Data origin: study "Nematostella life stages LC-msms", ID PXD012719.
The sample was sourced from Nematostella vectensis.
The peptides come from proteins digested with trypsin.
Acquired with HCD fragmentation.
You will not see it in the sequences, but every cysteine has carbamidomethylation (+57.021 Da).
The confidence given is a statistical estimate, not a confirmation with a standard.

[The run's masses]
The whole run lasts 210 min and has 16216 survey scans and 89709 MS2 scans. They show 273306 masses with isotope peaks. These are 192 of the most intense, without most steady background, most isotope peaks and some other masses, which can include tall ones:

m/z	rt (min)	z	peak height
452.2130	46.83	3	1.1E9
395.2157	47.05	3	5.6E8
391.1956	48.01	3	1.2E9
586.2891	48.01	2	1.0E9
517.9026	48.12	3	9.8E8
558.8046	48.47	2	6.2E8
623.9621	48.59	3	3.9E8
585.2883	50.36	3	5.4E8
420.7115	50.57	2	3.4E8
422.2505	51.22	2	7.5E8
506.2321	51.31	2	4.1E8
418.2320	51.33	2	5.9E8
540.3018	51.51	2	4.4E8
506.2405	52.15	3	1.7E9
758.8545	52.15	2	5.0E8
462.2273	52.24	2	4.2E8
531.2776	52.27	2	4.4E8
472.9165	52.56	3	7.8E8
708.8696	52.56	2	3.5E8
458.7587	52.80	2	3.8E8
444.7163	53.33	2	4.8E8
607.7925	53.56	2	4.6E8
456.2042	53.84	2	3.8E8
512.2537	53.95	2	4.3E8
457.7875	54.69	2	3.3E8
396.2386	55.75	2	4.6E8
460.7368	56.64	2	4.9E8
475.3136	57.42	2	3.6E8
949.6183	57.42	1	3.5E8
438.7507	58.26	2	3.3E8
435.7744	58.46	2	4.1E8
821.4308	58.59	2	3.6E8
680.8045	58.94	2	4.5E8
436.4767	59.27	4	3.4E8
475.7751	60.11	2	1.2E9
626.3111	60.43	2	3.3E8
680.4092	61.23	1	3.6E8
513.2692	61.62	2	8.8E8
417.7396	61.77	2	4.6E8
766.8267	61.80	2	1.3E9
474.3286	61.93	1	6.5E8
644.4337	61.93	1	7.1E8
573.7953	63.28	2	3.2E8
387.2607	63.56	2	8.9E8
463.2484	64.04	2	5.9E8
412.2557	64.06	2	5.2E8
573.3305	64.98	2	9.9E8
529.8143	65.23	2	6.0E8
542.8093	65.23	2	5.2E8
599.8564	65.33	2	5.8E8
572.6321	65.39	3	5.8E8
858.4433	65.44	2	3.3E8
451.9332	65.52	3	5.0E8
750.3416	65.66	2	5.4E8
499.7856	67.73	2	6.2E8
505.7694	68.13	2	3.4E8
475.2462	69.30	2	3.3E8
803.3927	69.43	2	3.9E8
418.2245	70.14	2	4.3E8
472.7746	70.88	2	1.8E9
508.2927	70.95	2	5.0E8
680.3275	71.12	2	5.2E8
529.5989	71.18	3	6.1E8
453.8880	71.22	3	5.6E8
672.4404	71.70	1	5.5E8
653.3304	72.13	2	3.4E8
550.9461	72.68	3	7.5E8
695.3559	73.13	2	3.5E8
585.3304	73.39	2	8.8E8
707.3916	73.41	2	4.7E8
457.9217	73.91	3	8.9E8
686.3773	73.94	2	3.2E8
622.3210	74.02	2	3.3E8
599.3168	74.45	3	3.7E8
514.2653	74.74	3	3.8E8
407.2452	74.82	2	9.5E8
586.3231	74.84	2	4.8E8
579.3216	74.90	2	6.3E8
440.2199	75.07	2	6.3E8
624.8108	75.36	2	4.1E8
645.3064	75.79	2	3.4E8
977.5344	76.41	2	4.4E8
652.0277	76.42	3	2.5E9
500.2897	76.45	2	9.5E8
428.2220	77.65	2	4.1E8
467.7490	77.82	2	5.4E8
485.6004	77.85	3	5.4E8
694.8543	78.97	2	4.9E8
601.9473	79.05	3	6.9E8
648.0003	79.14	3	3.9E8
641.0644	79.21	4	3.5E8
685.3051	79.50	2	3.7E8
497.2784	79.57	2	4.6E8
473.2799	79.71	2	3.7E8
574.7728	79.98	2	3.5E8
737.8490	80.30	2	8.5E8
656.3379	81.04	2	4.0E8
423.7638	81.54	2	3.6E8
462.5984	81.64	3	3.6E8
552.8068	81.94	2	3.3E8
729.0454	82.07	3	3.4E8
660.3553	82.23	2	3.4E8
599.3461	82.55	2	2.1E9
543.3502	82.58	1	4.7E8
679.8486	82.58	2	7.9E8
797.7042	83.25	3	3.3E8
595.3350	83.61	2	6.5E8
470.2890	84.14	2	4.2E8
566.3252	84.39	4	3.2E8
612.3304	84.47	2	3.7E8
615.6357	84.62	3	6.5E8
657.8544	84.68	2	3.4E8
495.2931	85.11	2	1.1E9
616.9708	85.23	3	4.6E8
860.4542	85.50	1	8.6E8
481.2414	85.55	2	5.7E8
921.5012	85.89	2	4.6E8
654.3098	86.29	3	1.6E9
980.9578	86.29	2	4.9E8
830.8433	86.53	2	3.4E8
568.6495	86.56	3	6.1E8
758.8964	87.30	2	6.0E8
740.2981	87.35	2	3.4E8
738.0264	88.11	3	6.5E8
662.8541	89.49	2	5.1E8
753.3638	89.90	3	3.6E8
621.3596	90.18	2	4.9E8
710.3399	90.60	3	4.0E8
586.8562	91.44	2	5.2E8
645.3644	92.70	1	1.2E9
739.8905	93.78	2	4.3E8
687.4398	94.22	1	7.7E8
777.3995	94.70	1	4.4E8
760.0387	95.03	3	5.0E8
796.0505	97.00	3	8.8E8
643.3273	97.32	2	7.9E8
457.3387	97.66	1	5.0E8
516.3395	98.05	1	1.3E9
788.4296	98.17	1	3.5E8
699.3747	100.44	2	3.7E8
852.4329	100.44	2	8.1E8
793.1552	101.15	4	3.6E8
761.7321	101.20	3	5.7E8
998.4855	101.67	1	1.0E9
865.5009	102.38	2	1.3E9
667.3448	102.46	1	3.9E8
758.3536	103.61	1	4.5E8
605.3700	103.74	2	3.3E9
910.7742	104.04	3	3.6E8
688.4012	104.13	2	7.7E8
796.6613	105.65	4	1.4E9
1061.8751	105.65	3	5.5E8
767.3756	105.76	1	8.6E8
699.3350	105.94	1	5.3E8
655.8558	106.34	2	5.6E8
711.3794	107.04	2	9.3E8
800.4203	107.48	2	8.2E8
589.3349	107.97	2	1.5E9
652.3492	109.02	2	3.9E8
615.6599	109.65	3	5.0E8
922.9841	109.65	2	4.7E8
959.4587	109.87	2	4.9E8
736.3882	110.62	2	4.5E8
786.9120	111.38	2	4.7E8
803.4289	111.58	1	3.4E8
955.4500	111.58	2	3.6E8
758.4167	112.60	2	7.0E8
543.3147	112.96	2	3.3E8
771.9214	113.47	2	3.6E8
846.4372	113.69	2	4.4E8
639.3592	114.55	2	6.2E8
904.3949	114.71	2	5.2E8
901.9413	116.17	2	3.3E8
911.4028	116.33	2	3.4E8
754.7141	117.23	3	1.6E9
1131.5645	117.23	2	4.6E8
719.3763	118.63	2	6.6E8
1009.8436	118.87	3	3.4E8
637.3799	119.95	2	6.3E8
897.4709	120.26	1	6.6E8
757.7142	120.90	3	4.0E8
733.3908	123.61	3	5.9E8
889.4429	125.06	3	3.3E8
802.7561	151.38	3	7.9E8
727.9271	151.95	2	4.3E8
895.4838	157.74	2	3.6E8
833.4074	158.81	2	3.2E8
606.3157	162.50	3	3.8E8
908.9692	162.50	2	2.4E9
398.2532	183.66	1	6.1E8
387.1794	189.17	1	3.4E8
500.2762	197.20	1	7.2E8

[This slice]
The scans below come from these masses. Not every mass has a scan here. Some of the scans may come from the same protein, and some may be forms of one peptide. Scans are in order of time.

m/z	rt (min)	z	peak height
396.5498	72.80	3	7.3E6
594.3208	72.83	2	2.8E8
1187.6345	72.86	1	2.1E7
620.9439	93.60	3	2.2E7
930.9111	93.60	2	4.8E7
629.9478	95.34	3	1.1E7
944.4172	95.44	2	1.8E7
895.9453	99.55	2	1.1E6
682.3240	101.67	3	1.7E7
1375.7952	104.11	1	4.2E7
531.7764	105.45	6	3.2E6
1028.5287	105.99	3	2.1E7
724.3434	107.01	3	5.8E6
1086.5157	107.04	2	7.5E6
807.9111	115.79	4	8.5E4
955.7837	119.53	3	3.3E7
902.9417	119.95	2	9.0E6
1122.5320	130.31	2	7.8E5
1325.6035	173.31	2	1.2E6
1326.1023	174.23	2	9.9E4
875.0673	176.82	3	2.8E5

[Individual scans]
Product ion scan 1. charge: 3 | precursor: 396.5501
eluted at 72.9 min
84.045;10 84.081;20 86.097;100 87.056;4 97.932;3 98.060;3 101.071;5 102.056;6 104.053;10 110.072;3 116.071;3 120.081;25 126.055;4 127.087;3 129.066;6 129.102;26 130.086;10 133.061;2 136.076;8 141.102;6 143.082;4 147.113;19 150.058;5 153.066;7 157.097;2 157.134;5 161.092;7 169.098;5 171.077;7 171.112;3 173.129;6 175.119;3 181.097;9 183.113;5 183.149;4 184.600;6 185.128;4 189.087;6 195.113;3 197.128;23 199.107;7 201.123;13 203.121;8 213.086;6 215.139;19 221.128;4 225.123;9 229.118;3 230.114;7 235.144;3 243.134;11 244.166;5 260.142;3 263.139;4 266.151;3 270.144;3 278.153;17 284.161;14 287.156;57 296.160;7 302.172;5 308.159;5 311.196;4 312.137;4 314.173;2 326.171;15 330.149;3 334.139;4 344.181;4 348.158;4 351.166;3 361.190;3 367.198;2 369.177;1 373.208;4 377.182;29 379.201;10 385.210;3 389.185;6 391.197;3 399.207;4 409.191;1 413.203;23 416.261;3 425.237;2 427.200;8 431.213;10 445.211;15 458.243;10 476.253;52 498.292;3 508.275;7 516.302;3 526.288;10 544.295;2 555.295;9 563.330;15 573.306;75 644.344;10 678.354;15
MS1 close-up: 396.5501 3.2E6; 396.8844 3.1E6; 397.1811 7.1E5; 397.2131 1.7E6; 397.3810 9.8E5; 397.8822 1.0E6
Putative peptide: EITSLAPPTMK, probability 0.99
Source protein: a variant or close relative of Actin (NEMVEDRAFT_v1g169611, A7SEB1)
Assignments: immonium E-H2O at 84.05, immonium K-NH3 at 84.08, immonium L/I at 86.10, a(1) at 102.06, immonium M at 104.05, y(1)-H2O at 129.10, y(1)-NH3 at 130.09, internal AP-CO at 141.10, y(1) at 147.11, internal LA-CO at 157.13, internal TS-CO at 161.09, internal AP at 169.10, internal TS-H2O at 171.08, internal PT-CO at 171.11, internal SL-CO at 173.13, y(3)-H2O++ at 181.10, internal SL-H2O at 183.11, internal LA at 185.13, internal TS at 189.09, internal PP at 195.11, internal PT at 199.11, internal SL at 201.12, a(2) at 215.14, b(2)-H2O at 225.12, b(2) at 243.13, y(2)-H2O at 260.14, internal APP at 266.15, y(2) at 278.15, internal ITS-H2O at 284.16, y(5)++ at 287.16, internal PPT at 296.16, internal ITS at 302.17, internal PTM-H2O at 312.14, b(3)-H2O at 326.17, internal PTM at 330.15, b(3) at 344.18, y(3)-H2O at 361.19, internal APPT at 367.20, internal TSLA at 373.21, y(3) at 379.20, b(4)-H2O at 413.20, internal PPTM at 427.20, b(4) at 431.21, y(4)-H2O at 458.24, y(4) at 476.25, a(5) at 516.30, b(5)-H2O at 526.29, b(5) at 544.30, y(5)-H2O at 555.30, y(5) at 573.31, y(6) at 644.34

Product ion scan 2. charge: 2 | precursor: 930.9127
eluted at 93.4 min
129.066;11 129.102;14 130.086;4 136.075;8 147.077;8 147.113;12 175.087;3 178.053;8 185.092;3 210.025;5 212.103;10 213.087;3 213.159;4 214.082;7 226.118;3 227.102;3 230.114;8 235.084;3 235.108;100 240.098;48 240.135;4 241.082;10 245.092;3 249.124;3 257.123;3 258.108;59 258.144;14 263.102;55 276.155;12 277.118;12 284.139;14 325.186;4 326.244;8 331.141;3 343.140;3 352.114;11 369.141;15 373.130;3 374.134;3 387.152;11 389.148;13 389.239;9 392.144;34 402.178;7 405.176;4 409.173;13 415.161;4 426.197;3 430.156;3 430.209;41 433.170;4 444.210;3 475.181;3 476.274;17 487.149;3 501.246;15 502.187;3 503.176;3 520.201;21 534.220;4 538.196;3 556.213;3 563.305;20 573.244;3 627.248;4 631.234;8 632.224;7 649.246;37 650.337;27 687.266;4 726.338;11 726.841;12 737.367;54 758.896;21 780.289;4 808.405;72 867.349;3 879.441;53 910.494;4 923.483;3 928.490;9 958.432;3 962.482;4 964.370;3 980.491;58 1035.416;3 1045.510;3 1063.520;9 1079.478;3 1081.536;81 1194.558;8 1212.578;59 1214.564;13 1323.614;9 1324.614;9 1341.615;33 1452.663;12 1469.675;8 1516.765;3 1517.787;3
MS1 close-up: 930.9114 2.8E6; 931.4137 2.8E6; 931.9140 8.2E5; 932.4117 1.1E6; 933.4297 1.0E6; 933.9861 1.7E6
Putative peptide: DFEQEMTTAASSSSLEK, probability 0.99
Source protein: a variant or close relative of Actin (NEMVEDRAFT_v1g169611, A7SEB1)
Assignments: y(1)-H2O at 129.10, y(1)-NH3 at 130.09, y(1) at 147.11, internal AAS-H2O at 212.10, internal AAS at 230.11, a(2) at 235.11, internal EQ-H2O at 240.10, b(2)-H2O at 245.09, internal FE-CO at 249.12, internal EQ at 258.11, y(2)-H2O at 258.14, b(2) at 263.10, y(2) at 276.16, internal FE at 277.12, internal EQE-H2O at 369.14, b(3)-H2O at 374.13, internal EQE at 387.15, internal QEM at 389.15, y(3) at 389.24, b(3) at 392.14, internal FEQ at 405.18, y(4) at 476.27, b(4)-NH3 at 503.18, b(4) at 520.20, internal FEQE at 534.22, y(5) at 563.31, b(5)-H2O at 631.23, b(5)-NH3 at 632.22, b(5) at 649.25, y(6) at 650.34, y(14)-H2O++ at 726.34, y(14)-H2O++ 13C at 726.84, y(7) at 737.37, b(6) at 780.29, y(8) at 808.41, y(9) at 879.44, y(10)-H2O at 962.48, b(8)-H2O at 964.37, y(10) at 980.49, b(9)-H2O at 1035.42, y(11)-H2O at 1063.52, y(11) at 1081.54, y(12)-H2O at 1194.56, y(12) at 1212.58, y(13)-H2O at 1323.61, y(13)-H2O 13C at 1324.61, y(13) at 1341.62, y(14)-NH3 at 1452.66, y(14) at 1469.68

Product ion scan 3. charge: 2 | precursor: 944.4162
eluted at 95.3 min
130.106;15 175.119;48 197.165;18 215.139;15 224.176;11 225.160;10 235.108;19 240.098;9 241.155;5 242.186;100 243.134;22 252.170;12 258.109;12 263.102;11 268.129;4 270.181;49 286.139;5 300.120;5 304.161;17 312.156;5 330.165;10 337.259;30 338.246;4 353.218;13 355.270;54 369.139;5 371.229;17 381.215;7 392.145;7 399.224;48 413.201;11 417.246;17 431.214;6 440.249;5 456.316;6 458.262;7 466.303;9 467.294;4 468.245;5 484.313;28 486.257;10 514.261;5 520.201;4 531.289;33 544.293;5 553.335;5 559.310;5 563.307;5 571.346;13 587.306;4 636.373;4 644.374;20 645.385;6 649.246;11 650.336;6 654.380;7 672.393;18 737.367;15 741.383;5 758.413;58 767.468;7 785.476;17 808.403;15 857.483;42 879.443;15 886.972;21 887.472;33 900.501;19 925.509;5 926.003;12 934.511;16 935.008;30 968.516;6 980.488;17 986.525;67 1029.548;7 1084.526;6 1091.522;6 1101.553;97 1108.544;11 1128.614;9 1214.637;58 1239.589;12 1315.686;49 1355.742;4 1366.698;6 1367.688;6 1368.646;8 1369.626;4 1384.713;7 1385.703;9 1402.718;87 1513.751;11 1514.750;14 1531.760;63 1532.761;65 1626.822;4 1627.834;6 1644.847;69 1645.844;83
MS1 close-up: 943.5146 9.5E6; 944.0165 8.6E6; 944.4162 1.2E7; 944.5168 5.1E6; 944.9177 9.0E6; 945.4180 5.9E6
Putative peptide: DFEQEMQTAASSSSIEK, probability 0.45; or DFEQEMQTAASSSSLEK, probability 0.45
Source protein: a variant or close relative of Actin (NEMVEDRAFT_v1g169611, A7SEB1)
Assignments, assuming the first: a(2) at 235.11, b(2) at 263.10, y(3)-H2O at 371.23, b(3) at 392.15, y(4)-H2O at 458.26, b(4) at 520.20, y(5) at 563.31, b(5) at 649.25, y(6) at 650.34, y(7) at 737.37, y(8) at 808.40, y(9) at 879.44, y(10) at 980.49, y(11)-NH3 at 1091.52, y(11) at 1108.54, y(12) at 1239.59

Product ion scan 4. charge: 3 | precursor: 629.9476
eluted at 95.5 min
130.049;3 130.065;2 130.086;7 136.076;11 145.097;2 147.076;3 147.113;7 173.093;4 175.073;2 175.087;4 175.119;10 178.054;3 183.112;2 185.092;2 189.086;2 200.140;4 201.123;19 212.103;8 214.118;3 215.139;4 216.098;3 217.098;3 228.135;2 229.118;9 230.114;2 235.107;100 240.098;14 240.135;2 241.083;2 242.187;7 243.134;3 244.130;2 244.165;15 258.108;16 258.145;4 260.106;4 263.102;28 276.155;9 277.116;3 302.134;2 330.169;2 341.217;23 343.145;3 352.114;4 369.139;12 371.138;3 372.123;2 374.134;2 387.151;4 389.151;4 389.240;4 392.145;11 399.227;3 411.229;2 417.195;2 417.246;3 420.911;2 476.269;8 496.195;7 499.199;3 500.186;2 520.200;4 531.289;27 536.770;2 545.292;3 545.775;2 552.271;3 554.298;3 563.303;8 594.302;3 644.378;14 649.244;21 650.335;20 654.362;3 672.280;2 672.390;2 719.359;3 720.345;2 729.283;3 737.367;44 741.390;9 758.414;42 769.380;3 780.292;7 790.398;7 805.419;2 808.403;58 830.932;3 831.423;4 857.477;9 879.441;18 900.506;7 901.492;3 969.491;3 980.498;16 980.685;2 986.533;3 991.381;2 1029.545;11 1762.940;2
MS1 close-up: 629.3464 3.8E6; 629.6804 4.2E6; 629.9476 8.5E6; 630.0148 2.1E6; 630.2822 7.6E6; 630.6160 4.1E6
Putative peptide: DFEQEMQTAASSSSIEK, probability 0.50; or DFEQEMQTAASSSSLEK, probability 0.50
Source protein: a variant or close relative of Actin (NEMVEDRAFT_v1g169611, A7SEB1)
Assignments, assuming the first: y(1)-NH3 at 130.09, internal TA-CO at 145.10, internal SS-CO at 147.08, y(1) at 147.11, internal TA at 173.09, internal SS at 175.07, internal SI-H2O at 183.11, internal SI at 201.12, internal QT-H2O at 212.10, internal IE-CO at 215.14, internal QT at 230.11, a(2) at 235.11, internal EQ-H2O at 240.10, internal IE at 243.13, internal TAA at 244.13, internal EQ at 258.11, y(2)-H2O at 258.15, internal MQ at 260.11, b(2) at 263.10, y(2) at 276.16, internal FE at 277.12, internal EQE-H2O at 369.14, internal QEM-H2O at 371.14, b(3)-H2O at 374.13, internal EQE at 387.15, internal QEM at 389.15, y(3) at 389.24, b(3) at 392.15, internal SSIE at 417.20, y(4) at 476.27, b(4) at 520.20, y(5)-H2O at 545.29, y(11)-H2O++ at 545.78, y(5) at 563.30, b(5) at 649.24, y(6) at 650.34, y(7)-H2O at 719.36, y(7)-NH3 at 720.35, y(7) at 737.37, b(6) at 780.29, y(8)-H2O at 790.40, y(8) at 808.40, y(9) at 879.44, b(8)-H2O at 991.38

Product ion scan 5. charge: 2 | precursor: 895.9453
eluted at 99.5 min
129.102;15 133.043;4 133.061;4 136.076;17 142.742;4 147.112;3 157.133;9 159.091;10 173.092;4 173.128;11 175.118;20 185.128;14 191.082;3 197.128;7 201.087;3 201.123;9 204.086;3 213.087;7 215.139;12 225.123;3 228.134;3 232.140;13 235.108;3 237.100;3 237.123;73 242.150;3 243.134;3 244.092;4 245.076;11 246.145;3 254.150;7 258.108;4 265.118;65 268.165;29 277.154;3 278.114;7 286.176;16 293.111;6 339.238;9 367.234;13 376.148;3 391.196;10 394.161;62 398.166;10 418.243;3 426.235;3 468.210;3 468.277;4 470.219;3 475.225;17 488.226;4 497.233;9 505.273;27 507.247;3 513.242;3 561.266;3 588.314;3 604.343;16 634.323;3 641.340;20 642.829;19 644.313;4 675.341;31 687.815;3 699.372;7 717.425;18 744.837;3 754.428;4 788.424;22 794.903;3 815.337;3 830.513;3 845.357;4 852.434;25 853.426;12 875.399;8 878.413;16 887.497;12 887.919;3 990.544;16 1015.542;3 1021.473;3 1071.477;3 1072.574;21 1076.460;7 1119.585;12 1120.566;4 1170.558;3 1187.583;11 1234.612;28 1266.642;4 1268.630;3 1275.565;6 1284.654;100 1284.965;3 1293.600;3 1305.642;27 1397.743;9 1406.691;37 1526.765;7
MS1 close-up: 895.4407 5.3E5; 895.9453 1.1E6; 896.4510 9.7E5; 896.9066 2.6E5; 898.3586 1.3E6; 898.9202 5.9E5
Putative peptide: TYELPDGQVISIGNER, probability 0.90
Source protein: a variant or close relative of Actin (NEMVEDRAFT_v1g169611, A7SEB1)
Assignments: immonium Y at 136.08, internal IS-CO at 173.13, y(1) at 175.12, internal IS at 201.12, internal PD at 213.09, internal EL-CO at 215.14, internal EL-H2O at 225.12, internal QV at 228.13, a(2) at 237.12, internal EL at 243.13, internal NE at 244.09, b(2) at 265.12, internal YE at 293.11, b(3)-H2O at 376.15, b(3) at 394.16, internal PDGQ at 398.17, y(4) at 475.23, internal PDGQV at 497.23, b(4) at 507.25, y(5) at 588.31, y(12)-NH3++ at 634.32, y(12)++ at 642.83, y(6) at 675.34, y(13)++ at 699.37, y(7) at 788.42, y(8) at 887.50, y(9) at 1015.54, y(10) at 1072.57, y(11)-NH3 at 1170.56, y(12)-H2O at 1266.64, y(12) at 1284.65, y(13) at 1397.74, y(14) at 1526.77

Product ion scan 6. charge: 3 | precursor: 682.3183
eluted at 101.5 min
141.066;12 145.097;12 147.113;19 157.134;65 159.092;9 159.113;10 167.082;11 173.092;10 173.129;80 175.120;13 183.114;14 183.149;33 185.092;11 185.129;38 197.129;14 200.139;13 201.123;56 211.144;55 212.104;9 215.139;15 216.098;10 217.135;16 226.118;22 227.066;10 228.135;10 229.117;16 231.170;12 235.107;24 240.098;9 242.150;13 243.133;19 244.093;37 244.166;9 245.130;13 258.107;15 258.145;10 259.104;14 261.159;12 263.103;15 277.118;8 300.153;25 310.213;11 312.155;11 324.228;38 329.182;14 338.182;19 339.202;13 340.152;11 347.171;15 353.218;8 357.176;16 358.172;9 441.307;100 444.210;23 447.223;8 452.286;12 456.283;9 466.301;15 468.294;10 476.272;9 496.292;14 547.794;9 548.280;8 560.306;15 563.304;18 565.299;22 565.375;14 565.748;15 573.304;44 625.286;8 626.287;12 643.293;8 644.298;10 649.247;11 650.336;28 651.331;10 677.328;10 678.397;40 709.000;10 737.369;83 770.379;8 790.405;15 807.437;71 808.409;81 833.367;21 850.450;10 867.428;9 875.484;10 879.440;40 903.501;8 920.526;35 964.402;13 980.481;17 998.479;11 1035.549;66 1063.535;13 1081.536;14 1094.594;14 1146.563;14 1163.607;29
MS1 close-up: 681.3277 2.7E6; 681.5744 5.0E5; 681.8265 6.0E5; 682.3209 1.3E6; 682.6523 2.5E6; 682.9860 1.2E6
Relative to scan 2, this peptide measures about 184.12 Da heavier. Recurring here: that scan's y(4), y(5), y(6), y(7), y(8), y(9), y(10) and y(11). Moved by the same mass: that scan's b(2) to 447.22 (b(4) here), b(5) to 833.37 (b(7) here), b(6) to 964.40 (b(8) here).
Putative peptide: ALDFEQEMTTAASSSSLEK, probability 0.99
Source protein: a variant or close relative of Actin (NEMVEDRAFT_v1g169611, A7SEB1)
Assignments: y(1) at 147.11, a(2) at 157.13, b(2) at 185.13, y(2)-H2O at 258.15, b(3) at 300.15, b(4) at 447.22, y(4) at 476.27, y(5) at 563.30, y(6) at 650.34, y(7) at 737.37, y(8) at 808.41, b(7) at 833.37, y(9) at 879.44, b(8) at 964.40, y(10) at 980.48, y(11)-H2O at 1063.54, y(11) at 1081.54

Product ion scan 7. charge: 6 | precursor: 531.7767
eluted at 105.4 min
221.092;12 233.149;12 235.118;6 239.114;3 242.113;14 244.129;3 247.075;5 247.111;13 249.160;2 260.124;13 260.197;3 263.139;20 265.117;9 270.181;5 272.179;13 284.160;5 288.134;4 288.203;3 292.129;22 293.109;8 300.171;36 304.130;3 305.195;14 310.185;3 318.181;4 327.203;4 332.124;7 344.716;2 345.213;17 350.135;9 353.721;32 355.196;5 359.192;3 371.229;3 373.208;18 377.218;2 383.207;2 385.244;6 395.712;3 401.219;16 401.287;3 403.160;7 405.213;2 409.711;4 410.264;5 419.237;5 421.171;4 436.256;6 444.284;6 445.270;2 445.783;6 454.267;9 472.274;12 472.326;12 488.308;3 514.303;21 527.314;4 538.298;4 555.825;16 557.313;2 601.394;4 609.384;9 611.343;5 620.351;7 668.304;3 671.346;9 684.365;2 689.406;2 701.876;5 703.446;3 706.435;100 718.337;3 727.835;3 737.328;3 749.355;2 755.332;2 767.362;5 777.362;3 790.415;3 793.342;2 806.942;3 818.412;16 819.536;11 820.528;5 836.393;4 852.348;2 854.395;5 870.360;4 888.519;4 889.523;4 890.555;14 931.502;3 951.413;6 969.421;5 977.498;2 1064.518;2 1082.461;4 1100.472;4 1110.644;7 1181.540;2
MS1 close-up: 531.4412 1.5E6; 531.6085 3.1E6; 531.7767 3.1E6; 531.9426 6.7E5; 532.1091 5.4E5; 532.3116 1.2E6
Putative peptide: TTGIVM(+15.99)DSGDGVSHTVPIYEGYALPHAILR, probability 0.85
Source protein: a variant or close relative of Actin (NEMVEDRAFT_v1g169611, A7SEB1)
Assignments: internal GY at 221.09, internal PH at 235.12, internal HT at 239.11, b(3)-H2O at 242.11, internal GVS at 244.13, internal VM(+15.99) at 247.11, b(3) at 260.12, internal GIV at 270.18, y(2) at 288.20, internal GYA at 292.13, y(5)++ at 305.20, internal YEG-H2O at 332.12, y(6)-NH3++ at 345.21, internal YEG at 350.14, y(6)++ at 353.72, b(4)-H2O at 355.20, internal TGIV at 371.23, b(4) at 373.21, y(3) at 401.29, internal GYAL at 405.21, y(7)++ at 410.26, internal ALPH at 419.24, internal EGYA at 421.17, a(5) at 444.28, y(8)++ at 445.78, b(5)-H2O at 454.27, b(5) at 472.27, y(4) at 472.33, y(9)++ at 527.31, y(14)+++ at 538.30, y(10)++ at 555.83, y(5) at 609.38, y(11)-H2O++ at 611.34, y(11)++ at 620.35, y(6)-NH3 at 689.41, y(12)++ at 701.88, y(6) at 706.44, y(14)++ at 806.94, y(8) at 890.56, y(10) at 1110.64

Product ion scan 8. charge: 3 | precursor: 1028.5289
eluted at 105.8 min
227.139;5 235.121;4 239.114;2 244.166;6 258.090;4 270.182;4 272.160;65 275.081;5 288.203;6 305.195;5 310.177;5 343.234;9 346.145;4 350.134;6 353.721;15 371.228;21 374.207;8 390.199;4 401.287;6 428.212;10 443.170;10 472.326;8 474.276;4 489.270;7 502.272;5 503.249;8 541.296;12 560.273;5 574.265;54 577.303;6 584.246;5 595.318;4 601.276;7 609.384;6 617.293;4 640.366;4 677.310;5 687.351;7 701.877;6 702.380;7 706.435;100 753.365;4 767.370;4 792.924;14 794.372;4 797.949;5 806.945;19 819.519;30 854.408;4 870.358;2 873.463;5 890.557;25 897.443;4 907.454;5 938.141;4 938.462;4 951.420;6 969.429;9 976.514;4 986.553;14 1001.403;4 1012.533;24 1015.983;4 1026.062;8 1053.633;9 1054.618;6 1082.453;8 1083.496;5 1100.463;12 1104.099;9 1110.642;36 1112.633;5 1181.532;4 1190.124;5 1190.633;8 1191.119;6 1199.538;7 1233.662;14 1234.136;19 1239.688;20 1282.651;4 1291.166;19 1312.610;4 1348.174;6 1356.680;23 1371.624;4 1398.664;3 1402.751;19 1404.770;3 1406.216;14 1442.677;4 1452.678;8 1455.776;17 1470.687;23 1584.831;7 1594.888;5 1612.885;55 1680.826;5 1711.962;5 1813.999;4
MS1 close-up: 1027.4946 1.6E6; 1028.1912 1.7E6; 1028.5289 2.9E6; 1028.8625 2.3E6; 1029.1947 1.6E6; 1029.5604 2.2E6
Putative peptide: TGVVFDSGDGVSHNVPIYEGYALPHAILR, probability 0.90
Source protein: a variant or close relative of Actin (NEMVEDRAFT_v1g169611, A7SEB1)
Assignments: y(2) at 288.20, y(5)++ at 305.20, internal FDS at 350.13, y(6)++ at 353.72, internal PIY at 374.21, y(3) at 401.29, y(4) at 472.33, internal PIYE at 503.25, internal PIYEG at 560.27, y(5) at 609.38, y(12)++ at 701.88, y(12)++ 13C at 702.38, y(6) at 706.44, y(14)++ at 806.95, y(7) at 819.52, y(8) at 890.56, b(20)++ at 1015.98, y(10) at 1110.64, y(11) at 1239.69, y(12) at 1402.75, y(14)-H2O at 1594.89, y(14) at 1612.89, y(15) at 1711.96

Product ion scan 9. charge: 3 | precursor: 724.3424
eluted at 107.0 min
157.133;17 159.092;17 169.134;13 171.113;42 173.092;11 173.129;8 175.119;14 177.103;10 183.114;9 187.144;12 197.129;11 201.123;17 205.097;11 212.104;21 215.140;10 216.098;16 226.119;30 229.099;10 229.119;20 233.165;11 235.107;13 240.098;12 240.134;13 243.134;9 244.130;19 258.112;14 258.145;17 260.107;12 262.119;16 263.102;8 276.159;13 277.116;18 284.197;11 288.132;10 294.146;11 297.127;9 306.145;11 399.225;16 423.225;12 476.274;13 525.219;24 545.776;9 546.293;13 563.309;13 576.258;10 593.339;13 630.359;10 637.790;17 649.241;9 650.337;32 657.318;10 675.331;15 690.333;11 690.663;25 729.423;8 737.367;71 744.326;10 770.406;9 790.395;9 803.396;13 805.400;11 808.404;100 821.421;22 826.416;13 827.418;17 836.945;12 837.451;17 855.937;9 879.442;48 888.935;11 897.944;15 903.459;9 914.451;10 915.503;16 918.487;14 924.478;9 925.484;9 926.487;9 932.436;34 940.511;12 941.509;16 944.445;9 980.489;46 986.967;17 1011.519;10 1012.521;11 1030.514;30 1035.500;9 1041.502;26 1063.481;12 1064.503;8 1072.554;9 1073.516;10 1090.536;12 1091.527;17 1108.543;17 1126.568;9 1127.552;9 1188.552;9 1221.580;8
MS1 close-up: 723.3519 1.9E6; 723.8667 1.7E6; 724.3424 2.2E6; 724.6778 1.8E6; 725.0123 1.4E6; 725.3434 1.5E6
Putative peptide: VALDFEQEMQTAASSSSIEK, probability 0.50; or VALDFEQEMQTAASSSSLEK, probability 0.50
Source protein: a variant or close relative of Actin (NEMVEDRAFT_v1g169611, A7SEB1)
Assignments, assuming the first: b(2) at 171.11, internal TAA-H2O at 226.12, internal TAA at 244.13, y(2)-H2O at 258.15, y(2) at 276.16, b(3) at 284.20, b(4) at 399.23, y(4) at 476.27, y(11)-H2O++ at 545.78, b(5) at 546.29, y(5) at 563.31, y(6) at 650.34, b(6)-H2O at 657.32, b(6) at 675.33, y(7) at 737.37, y(8)-H2O at 790.40, b(7) at 803.40, y(8) at 808.40, y(9) at 879.44, b(8) at 932.44, y(10) at 980.49, b(9) at 1063.48, y(11)-H2O at 1090.54, y(11)-NH3 at 1091.53, y(11) at 1108.54, y(12)-H2O at 1221.58

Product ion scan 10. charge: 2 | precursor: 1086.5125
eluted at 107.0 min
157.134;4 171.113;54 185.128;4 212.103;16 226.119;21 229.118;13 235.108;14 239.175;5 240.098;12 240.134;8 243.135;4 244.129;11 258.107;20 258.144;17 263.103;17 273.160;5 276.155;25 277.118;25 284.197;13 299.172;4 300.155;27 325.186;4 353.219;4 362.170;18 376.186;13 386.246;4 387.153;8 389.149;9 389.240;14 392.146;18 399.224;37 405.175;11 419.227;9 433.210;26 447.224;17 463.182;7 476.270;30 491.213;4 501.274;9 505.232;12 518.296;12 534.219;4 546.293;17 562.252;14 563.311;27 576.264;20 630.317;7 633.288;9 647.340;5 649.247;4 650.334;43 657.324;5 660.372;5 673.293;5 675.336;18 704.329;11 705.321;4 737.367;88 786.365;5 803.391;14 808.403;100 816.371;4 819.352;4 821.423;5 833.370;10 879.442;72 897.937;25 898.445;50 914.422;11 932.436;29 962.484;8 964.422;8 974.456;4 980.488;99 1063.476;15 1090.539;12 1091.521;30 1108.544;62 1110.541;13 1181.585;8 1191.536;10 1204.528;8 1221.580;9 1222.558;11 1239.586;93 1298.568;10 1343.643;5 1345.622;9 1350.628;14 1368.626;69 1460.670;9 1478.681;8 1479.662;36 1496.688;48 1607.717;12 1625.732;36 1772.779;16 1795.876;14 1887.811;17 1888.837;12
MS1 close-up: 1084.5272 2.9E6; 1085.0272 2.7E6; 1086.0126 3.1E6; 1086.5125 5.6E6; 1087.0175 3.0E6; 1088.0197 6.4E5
Putative peptide: VALDFEQEMETAASSSSLEK, probability 0.90
Source protein: a variant or close relative of Actin (NEMVEDRAFT_v1g169611, A7SEB1)
Assignments: internal AL-CO at 157.13, b(2) at 171.11, internal AL at 185.13, internal TAA-H2O at 226.12, internal LD at 229.12, internal DF-CO at 235.11, internal EQ-H2O at 240.10, internal LE at 243.14, internal TAA at 244.13, internal EQ at 258.11, y(2)-H2O at 258.14, internal DF at 263.10, y(2) at 276.16, internal FE at 277.12, b(3) at 284.20, internal ALD at 300.16, internal LDF at 376.19, internal EQE at 387.15, internal QEM at 389.15, y(3) at 389.24, internal DFE at 392.15, b(4) at 399.22, internal FEQ at 405.18, internal ALDF at 447.22, y(4) at 476.27, internal LDFE at 505.23, a(5) at 518.30, internal FEQE at 534.22, b(5) at 546.29, a(6) at 647.34, y(6) at 650.33, b(6)-H2O at 657.32, b(6) at 675.34, y(7) at 737.37, b(7)-NH3 at 786.37, b(7) at 803.39, y(8) at 808.40, y(9) at 879.44, b(8)-H2O at 914.42, b(8) at 932.44, y(10)-H2O at 962.48, y(10) at 980.49, b(9) at 1063.48, y(11)-H2O at 1091.52, y(12)-H2O at 1222.56, y(14)-H2O at 1479.66

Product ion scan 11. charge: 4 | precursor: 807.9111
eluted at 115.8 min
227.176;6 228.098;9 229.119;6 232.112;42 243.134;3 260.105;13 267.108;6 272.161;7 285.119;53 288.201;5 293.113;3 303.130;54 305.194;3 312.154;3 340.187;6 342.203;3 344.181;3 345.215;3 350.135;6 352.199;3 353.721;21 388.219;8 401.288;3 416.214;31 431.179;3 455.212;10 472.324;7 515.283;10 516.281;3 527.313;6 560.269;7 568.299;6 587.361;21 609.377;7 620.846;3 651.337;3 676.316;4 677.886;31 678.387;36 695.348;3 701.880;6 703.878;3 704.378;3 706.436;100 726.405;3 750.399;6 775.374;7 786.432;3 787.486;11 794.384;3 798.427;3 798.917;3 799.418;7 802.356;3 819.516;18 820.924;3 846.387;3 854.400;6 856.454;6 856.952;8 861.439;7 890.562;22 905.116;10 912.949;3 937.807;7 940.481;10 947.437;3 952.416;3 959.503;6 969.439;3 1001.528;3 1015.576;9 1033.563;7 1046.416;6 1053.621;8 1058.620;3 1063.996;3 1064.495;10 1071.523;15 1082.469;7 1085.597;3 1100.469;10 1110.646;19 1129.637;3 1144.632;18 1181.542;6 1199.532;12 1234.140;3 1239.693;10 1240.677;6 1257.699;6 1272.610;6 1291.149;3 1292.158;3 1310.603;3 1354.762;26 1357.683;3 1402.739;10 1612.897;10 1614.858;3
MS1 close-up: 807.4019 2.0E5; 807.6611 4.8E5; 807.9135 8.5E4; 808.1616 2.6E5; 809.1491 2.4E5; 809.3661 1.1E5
Compared with scan 7, the neutral mass is about 43.00 Da heavier. Recurring here: scan 7's y(5), y(5)++, y(6), y(6)++, y(8), y(9)++, y(10) and y(12)++. Shifted by that mass: that scan's b(3) to 303.13, b(4) to 416.21, b(5) to 515.28.
Putative peptide: (+43.01)-TTGIVM(+15.99)DSGDGVSHTVPIYEGYALPHAILR, probability 0.85
Source protein: a variant or close relative of Actin (NEMVEDRAFT_v1g169611, A7SEB1)
Assignments: internal IL at 227.18, b(2)-H2O at 228.10, internal TGI at 272.16, b(3)-H2O at 285.12, y(2) at 288.20, internal YE at 293.11, b(3) at 303.13, y(5)++ at 305.19, y(6)-NH3++ at 345.22, internal YEG at 350.14, y(6)++ at 353.72, a(4) at 388.22, y(3) at 401.29, b(4) at 416.21, y(4) at 472.32, b(5) at 515.28, y(9)++ at 527.31, internal PIYEG at 560.27, y(5) at 609.38, y(12)++ at 701.88, y(6) at 706.44, y(14)-NH3++ at 798.43, y(7) at 819.52, y(8) at 890.56, y(9) at 1053.62, y(10) at 1110.65, y(11) at 1239.69, b(25)++ at 1310.60, y(25)++ at 1357.68, y(12) at 1402.74, y(14) at 1612.90

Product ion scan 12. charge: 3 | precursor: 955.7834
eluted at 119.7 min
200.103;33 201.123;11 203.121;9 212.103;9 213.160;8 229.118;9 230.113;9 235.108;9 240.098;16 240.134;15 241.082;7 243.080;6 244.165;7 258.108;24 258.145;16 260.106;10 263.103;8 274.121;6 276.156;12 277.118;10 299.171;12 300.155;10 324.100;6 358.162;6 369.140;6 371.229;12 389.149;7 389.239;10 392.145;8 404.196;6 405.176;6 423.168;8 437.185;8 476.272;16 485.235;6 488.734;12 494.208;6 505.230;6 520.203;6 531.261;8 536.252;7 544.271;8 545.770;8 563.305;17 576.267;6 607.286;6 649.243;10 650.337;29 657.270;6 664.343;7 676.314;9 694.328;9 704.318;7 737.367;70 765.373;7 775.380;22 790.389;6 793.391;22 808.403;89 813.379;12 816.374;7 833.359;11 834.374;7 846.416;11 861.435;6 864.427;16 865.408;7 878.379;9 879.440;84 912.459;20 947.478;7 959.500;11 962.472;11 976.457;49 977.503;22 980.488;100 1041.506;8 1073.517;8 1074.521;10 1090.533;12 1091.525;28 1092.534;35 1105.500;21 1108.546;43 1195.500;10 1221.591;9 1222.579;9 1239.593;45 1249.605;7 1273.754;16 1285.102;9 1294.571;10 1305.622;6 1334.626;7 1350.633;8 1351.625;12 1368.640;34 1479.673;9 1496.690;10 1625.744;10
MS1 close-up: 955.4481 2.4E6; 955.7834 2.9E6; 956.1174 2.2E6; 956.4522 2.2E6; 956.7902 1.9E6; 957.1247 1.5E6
Putative peptide: EKLCYVALDFEQEMQTAASSSSLEK picked at isotope +1, probability 0.85
Source protein: a variant or close relative of Actin (NEMVEDRAFT_v1g169611, A7SEB1)
Assignments: internal SL at 201.12, internal QT-H2O at 212.10, internal LD at 229.12, internal QT at 230.11, internal DF-CO at 235.11, internal EQ-H2O at 240.10, b(2)-H2O at 240.13, internal EQ at 258.11, b(2) at 258.15, internal MQ at 260.11, internal DF at 263.10, internal LC at 274.12, y(2) at 276.16, internal FE at 277.12, internal ALD at 300.16, internal CY at 324.10, b(3) at 371.23, internal QEM at 389.15, y(3) at 389.24, internal DFE at 392.15, internal FEQ at 405.18, internal CYV at 423.17, internal LCY at 437.19, y(4) at 476.27, internal CYVA at 494.21, internal LDFE at 505.23, internal DFEQ at 520.20, b(4) at 531.26, internal LCYV at 536.25, y(11)-H2O++ at 545.77, y(5) at 563.31, y(6) at 650.34, b(5)-H2O at 676.31, b(5) at 694.33, y(7) at 737.37, b(6)-H2O at 775.38, y(8)-H2O at 790.39, b(6) at 793.39, y(8) at 808.40, b(13)++ at 813.38, b(7)-H2O at 846.42, y(9)-H2O at 861.44, b(7) at 864.43, y(16)-NH3++ at 878.38, y(9) at 879.44, b(8)-H2O at 959.50, y(10)-H2O at 962.47, b(8) at 977.50, y(10) at 980.49, b(9)-H2O at 1074.52, y(11)-H2O at 1090.53, y(11)-NH3 at 1091.53, b(9) at 1092.53, y(11) at 1108.55, b(10)-H2O at 1221.59, b(10)-NH3 at 1222.58, b(10) at 1239.59, b(11)-H2O at 1350.63, b(11)-NH3 at 1351.63, b(11) at 1368.64, b(12)-NH3 at 1479.67, b(12) at 1496.69, b(13) at 1625.74

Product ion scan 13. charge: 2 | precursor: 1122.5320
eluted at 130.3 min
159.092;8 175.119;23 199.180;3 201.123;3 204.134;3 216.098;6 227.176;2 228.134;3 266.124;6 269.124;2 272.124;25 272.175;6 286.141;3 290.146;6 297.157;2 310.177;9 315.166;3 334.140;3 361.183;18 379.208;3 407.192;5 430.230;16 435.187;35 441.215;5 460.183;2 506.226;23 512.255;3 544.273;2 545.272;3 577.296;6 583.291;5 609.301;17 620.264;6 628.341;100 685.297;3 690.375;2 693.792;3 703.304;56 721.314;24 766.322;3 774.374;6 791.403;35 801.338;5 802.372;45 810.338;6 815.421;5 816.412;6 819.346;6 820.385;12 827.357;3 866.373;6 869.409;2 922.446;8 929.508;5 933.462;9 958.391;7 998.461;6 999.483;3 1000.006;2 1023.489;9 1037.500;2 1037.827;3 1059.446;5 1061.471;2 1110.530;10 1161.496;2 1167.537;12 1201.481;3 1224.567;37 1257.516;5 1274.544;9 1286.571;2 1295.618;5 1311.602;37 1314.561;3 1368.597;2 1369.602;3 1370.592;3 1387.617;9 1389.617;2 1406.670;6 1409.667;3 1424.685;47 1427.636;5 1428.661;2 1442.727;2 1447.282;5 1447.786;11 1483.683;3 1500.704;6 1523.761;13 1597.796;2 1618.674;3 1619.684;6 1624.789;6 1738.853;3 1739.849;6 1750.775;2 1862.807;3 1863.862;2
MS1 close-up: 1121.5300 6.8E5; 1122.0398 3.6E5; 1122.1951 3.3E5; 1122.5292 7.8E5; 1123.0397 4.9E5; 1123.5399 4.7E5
Putative peptide: (+43.01)-DLYANTVLSGGSTMYPGIADR, probability 0.90
Source protein: a variant or close relative of Actin (NEMVEDRAFT_v1g169611, A7SEB1)
Assignments: y(1) at 175.12, internal TV at 201.12, internal NT at 216.10, b(2) at 272.12, y(2) at 290.15, internal NTV-H2O at 297.16, internal NTV at 315.17, y(3) at 361.18, a(3) at 407.19, b(3) at 435.19, b(4) at 506.23, b(5) at 620.26, y(6) at 628.34, b(6)-H2O at 703.30, b(6) at 721.31, y(7)-NH3 at 774.37, y(7) at 791.40, b(7)-H2O at 802.37, b(7) at 820.39, y(8) at 922.45, b(8) at 933.46, y(9) at 1023.49, y(10) at 1110.53, y(11) at 1167.54, y(12) at 1224.57, y(13) at 1311.60, y(14)-H2O at 1406.67, y(14) at 1424.69, y(15) at 1523.76, y(16) at 1624.79, y(17) at 1738.85, y(17) 13C at 1739.85

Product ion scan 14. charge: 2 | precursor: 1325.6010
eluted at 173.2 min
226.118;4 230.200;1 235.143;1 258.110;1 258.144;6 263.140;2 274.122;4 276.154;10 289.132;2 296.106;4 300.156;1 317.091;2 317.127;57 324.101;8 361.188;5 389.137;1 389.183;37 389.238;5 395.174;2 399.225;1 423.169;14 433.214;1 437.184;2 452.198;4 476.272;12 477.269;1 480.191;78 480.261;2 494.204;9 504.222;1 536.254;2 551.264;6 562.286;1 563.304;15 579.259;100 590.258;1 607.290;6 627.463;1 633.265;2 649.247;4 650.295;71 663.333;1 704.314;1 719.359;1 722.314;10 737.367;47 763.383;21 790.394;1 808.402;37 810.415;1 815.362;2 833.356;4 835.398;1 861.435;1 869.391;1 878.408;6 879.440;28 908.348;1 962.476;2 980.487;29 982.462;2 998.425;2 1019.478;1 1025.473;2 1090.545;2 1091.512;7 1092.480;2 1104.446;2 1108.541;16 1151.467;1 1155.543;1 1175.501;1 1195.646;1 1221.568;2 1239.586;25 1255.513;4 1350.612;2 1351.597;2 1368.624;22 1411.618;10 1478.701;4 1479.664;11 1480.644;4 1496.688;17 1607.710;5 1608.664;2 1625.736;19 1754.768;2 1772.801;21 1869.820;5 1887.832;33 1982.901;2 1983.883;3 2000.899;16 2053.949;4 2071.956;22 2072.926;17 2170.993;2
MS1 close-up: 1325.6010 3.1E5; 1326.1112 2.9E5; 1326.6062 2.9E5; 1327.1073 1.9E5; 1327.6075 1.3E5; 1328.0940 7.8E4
Putative peptide: (+43.01)-LCYVALDFEQEMQTAASSSSIEK, probability 0.45; or (+43.01)-LCYVALDFEQEMQTAASSSSLEK, probability 0.45
Source protein: a variant or close relative of Actin (NEMVEDRAFT_v1g169611, A7SEB1)
Assignments, assuming the first: internal YV-CO at 235.14, internal EQ at 258.11, y(2)-H2O at 258.14, internal YV at 263.14, y(2) at 276.15, a(2) at 289.13, internal CY-CO at 296.11, internal ALD at 300.16, b(2) at 317.13, internal CY at 324.10, y(3) at 389.24, internal VALD at 399.23, internal CYV at 423.17, a(3) at 452.20, y(4) at 476.27, b(3) at 480.19, internal CYVA at 494.20, a(4) at 551.26, y(5) at 563.30, b(4) at 579.26, b(5) at 650.30, y(7)-H2O at 719.36, y(7) at 737.37, b(6) at 763.38, y(8)-H2O at 790.39, y(8) at 808.40, y(9)-H2O at 861.44, b(7) at 878.41, y(9) at 879.44, y(10)-H2O at 962.48, y(10) at 980.49, b(8) at 1025.47, y(11)-H2O at 1090.55, y(11)-NH3 at 1091.51, y(11) at 1108.54, y(12)-H2O at 1221.57, y(12) at 1239.59, y(13)-H2O at 1350.61, y(13)-NH3 at 1351.60, y(13) at 1368.62, b(11) at 1411.62, y(14)-NH3 at 1479.66, y(14) at 1496.69, y(15)-H2O at 1607.71, y(15) at 1625.74, y(16) at 1772.80, y(17)-H2O at 1869.82, y(17) at 1887.83, y(19)-H2O at 2053.95, y(19) at 2071.96, y(20) at 2170.99

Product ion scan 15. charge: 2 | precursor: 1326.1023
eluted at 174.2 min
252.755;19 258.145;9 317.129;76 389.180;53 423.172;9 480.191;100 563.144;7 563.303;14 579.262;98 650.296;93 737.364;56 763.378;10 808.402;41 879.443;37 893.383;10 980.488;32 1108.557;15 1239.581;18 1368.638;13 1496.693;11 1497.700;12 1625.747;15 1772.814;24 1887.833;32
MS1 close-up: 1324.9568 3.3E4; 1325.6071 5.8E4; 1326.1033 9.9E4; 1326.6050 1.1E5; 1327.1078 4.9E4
Against scan 10, this peptide measures about 479.18 Da heavier. The peaks in common include that scan's y(7), y(8), y(9) and y(10). Shifted by that mass: scan 10's b(2) to 650.30 (b(5) here), b(3) to 763.38 (b(6) here).
Putative peptide: (+43.01)-LCYVALDFEQEMETAASSSSLEK, probability 0.90
Source protein: a variant or close relative of Actin (NEMVEDRAFT_v1g169611, A7SEB1)
Assignments: y(2)-H2O at 258.15, b(2) at 317.13, internal CYV at 423.17, b(3) at 480.19, y(5) at 563.30, b(4) at 579.26, b(5) at 650.30, y(7) at 737.36, b(6) at 763.38, y(8) at 808.40, y(9) at 879.44, y(10) at 980.49

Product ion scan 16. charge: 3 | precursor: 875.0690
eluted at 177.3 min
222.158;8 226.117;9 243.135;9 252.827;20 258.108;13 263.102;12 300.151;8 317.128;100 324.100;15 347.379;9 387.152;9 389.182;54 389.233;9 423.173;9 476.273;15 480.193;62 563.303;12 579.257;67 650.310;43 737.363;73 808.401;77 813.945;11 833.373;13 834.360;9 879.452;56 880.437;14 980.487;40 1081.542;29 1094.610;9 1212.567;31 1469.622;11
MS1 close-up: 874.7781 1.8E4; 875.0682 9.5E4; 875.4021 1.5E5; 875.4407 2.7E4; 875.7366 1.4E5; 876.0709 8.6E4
Relative to scan 6, the neutral mass is about 578.25 Da heavier. Recurring here: that scan's y(4), y(5), y(7), y(8), y(9), y(10) and y(11).
Putative peptide: (+43.01)-LCYVALDFEQEMTTAASSSSLEK, probability 0.85
Source protein: a variant or close relative of Actin (NEMVEDRAFT_v1g169611, A7SEB1)
Assignments: internal LE at 243.14, internal EQ at 258.11, internal DF at 263.10, b(2) at 317.13, internal CY at 324.10, internal EQE at 387.15, y(3) at 389.23, y(4) at 476.27, b(3) at 480.19, y(5) at 563.30, b(4) at 579.26, y(7) at 737.36, y(8) at 808.40, y(9) at 879.45, y(10) at 980.49, y(11) at 1081.54, y(12) at 1212.57

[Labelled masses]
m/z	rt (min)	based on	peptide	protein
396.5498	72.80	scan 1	EITSLAPPTMK	a variant or close relative of Actin (A7SEB1)
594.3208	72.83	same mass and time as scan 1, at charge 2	EITSLAPPTMK	a variant or close relative of Actin (A7SEB1)
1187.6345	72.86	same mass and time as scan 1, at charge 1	EITSLAPPTMK	a variant or close relative of Actin (A7SEB1)
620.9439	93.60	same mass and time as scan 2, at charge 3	DFEQEMTTAASSSSLEK	a variant or close relative of Actin (A7SEB1)
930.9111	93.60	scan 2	DFEQEMTTAASSSSLEK	a variant or close relative of Actin (A7SEB1)
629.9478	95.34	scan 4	DFEQEMQTAASSSSIEK (I or L uncertain)	a variant or close relative of Actin (A7SEB1)
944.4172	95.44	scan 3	DFEQEMQTAASSSSIEK (I or L uncertain)	a variant or close relative of Actin (A7SEB1)
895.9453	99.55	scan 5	TYELPDGQVISIGNER	a variant or close relative of Actin (A7SEB1)
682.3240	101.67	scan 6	ALDFEQEMTTAASSSSLEK	a variant or close relative of Actin (A7SEB1)
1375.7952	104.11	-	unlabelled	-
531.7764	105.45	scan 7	TTGIVM(+15.99)DSGDGVSHTVPIYEGYALPHAILR	a variant or close relative of Actin (A7SEB1)
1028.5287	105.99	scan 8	TGVVFDSGDGVSHNVPIYEGYALPHAILR	a variant or close relative of Actin (A7SEB1)
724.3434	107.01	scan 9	VALDFEQEMQTAASSSSIEK (I or L uncertain)	a variant or close relative of Actin (A7SEB1)
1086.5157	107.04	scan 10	VALDFEQEMETAASSSSLEK	a variant or close relative of Actin (A7SEB1)
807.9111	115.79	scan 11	(+43.01)-TTGIVM(+15.99)DSGDGVSHTVPIYEGYALPHAILR	a variant or close relative of Actin (A7SEB1)
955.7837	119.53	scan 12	EKLCYVALDFEQEMQTAASSSSLEK picked at isotope +1	a variant or close relative of Actin (A7SEB1)
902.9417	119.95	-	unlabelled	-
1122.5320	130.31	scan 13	(+43.01)-DLYANTVLSGGSTMYPGIADR	a variant or close relative of Actin (A7SEB1)
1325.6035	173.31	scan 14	(+43.01)-LCYVALDFEQEMQTAASSSSIEK (I or L uncertain)	a variant or close relative of Actin (A7SEB1)
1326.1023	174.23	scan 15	(+43.01)-LCYVALDFEQEMETAASSSSLEK	a variant or close relative of Actin (A7SEB1)
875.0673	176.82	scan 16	(+43.01)-LCYVALDFEQEMTTAASSSSLEK	a variant or close relative of Actin (A7SEB1)

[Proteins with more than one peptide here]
- Scans 1, 2, 3, 4, 5, 6, 7, 8, 9, 10, 11, 12, 13, 14, 15 and 16: 14 peptides of Actin (NEMVEDRAFT_v1g169611, A7SEB1) or of its close relatives.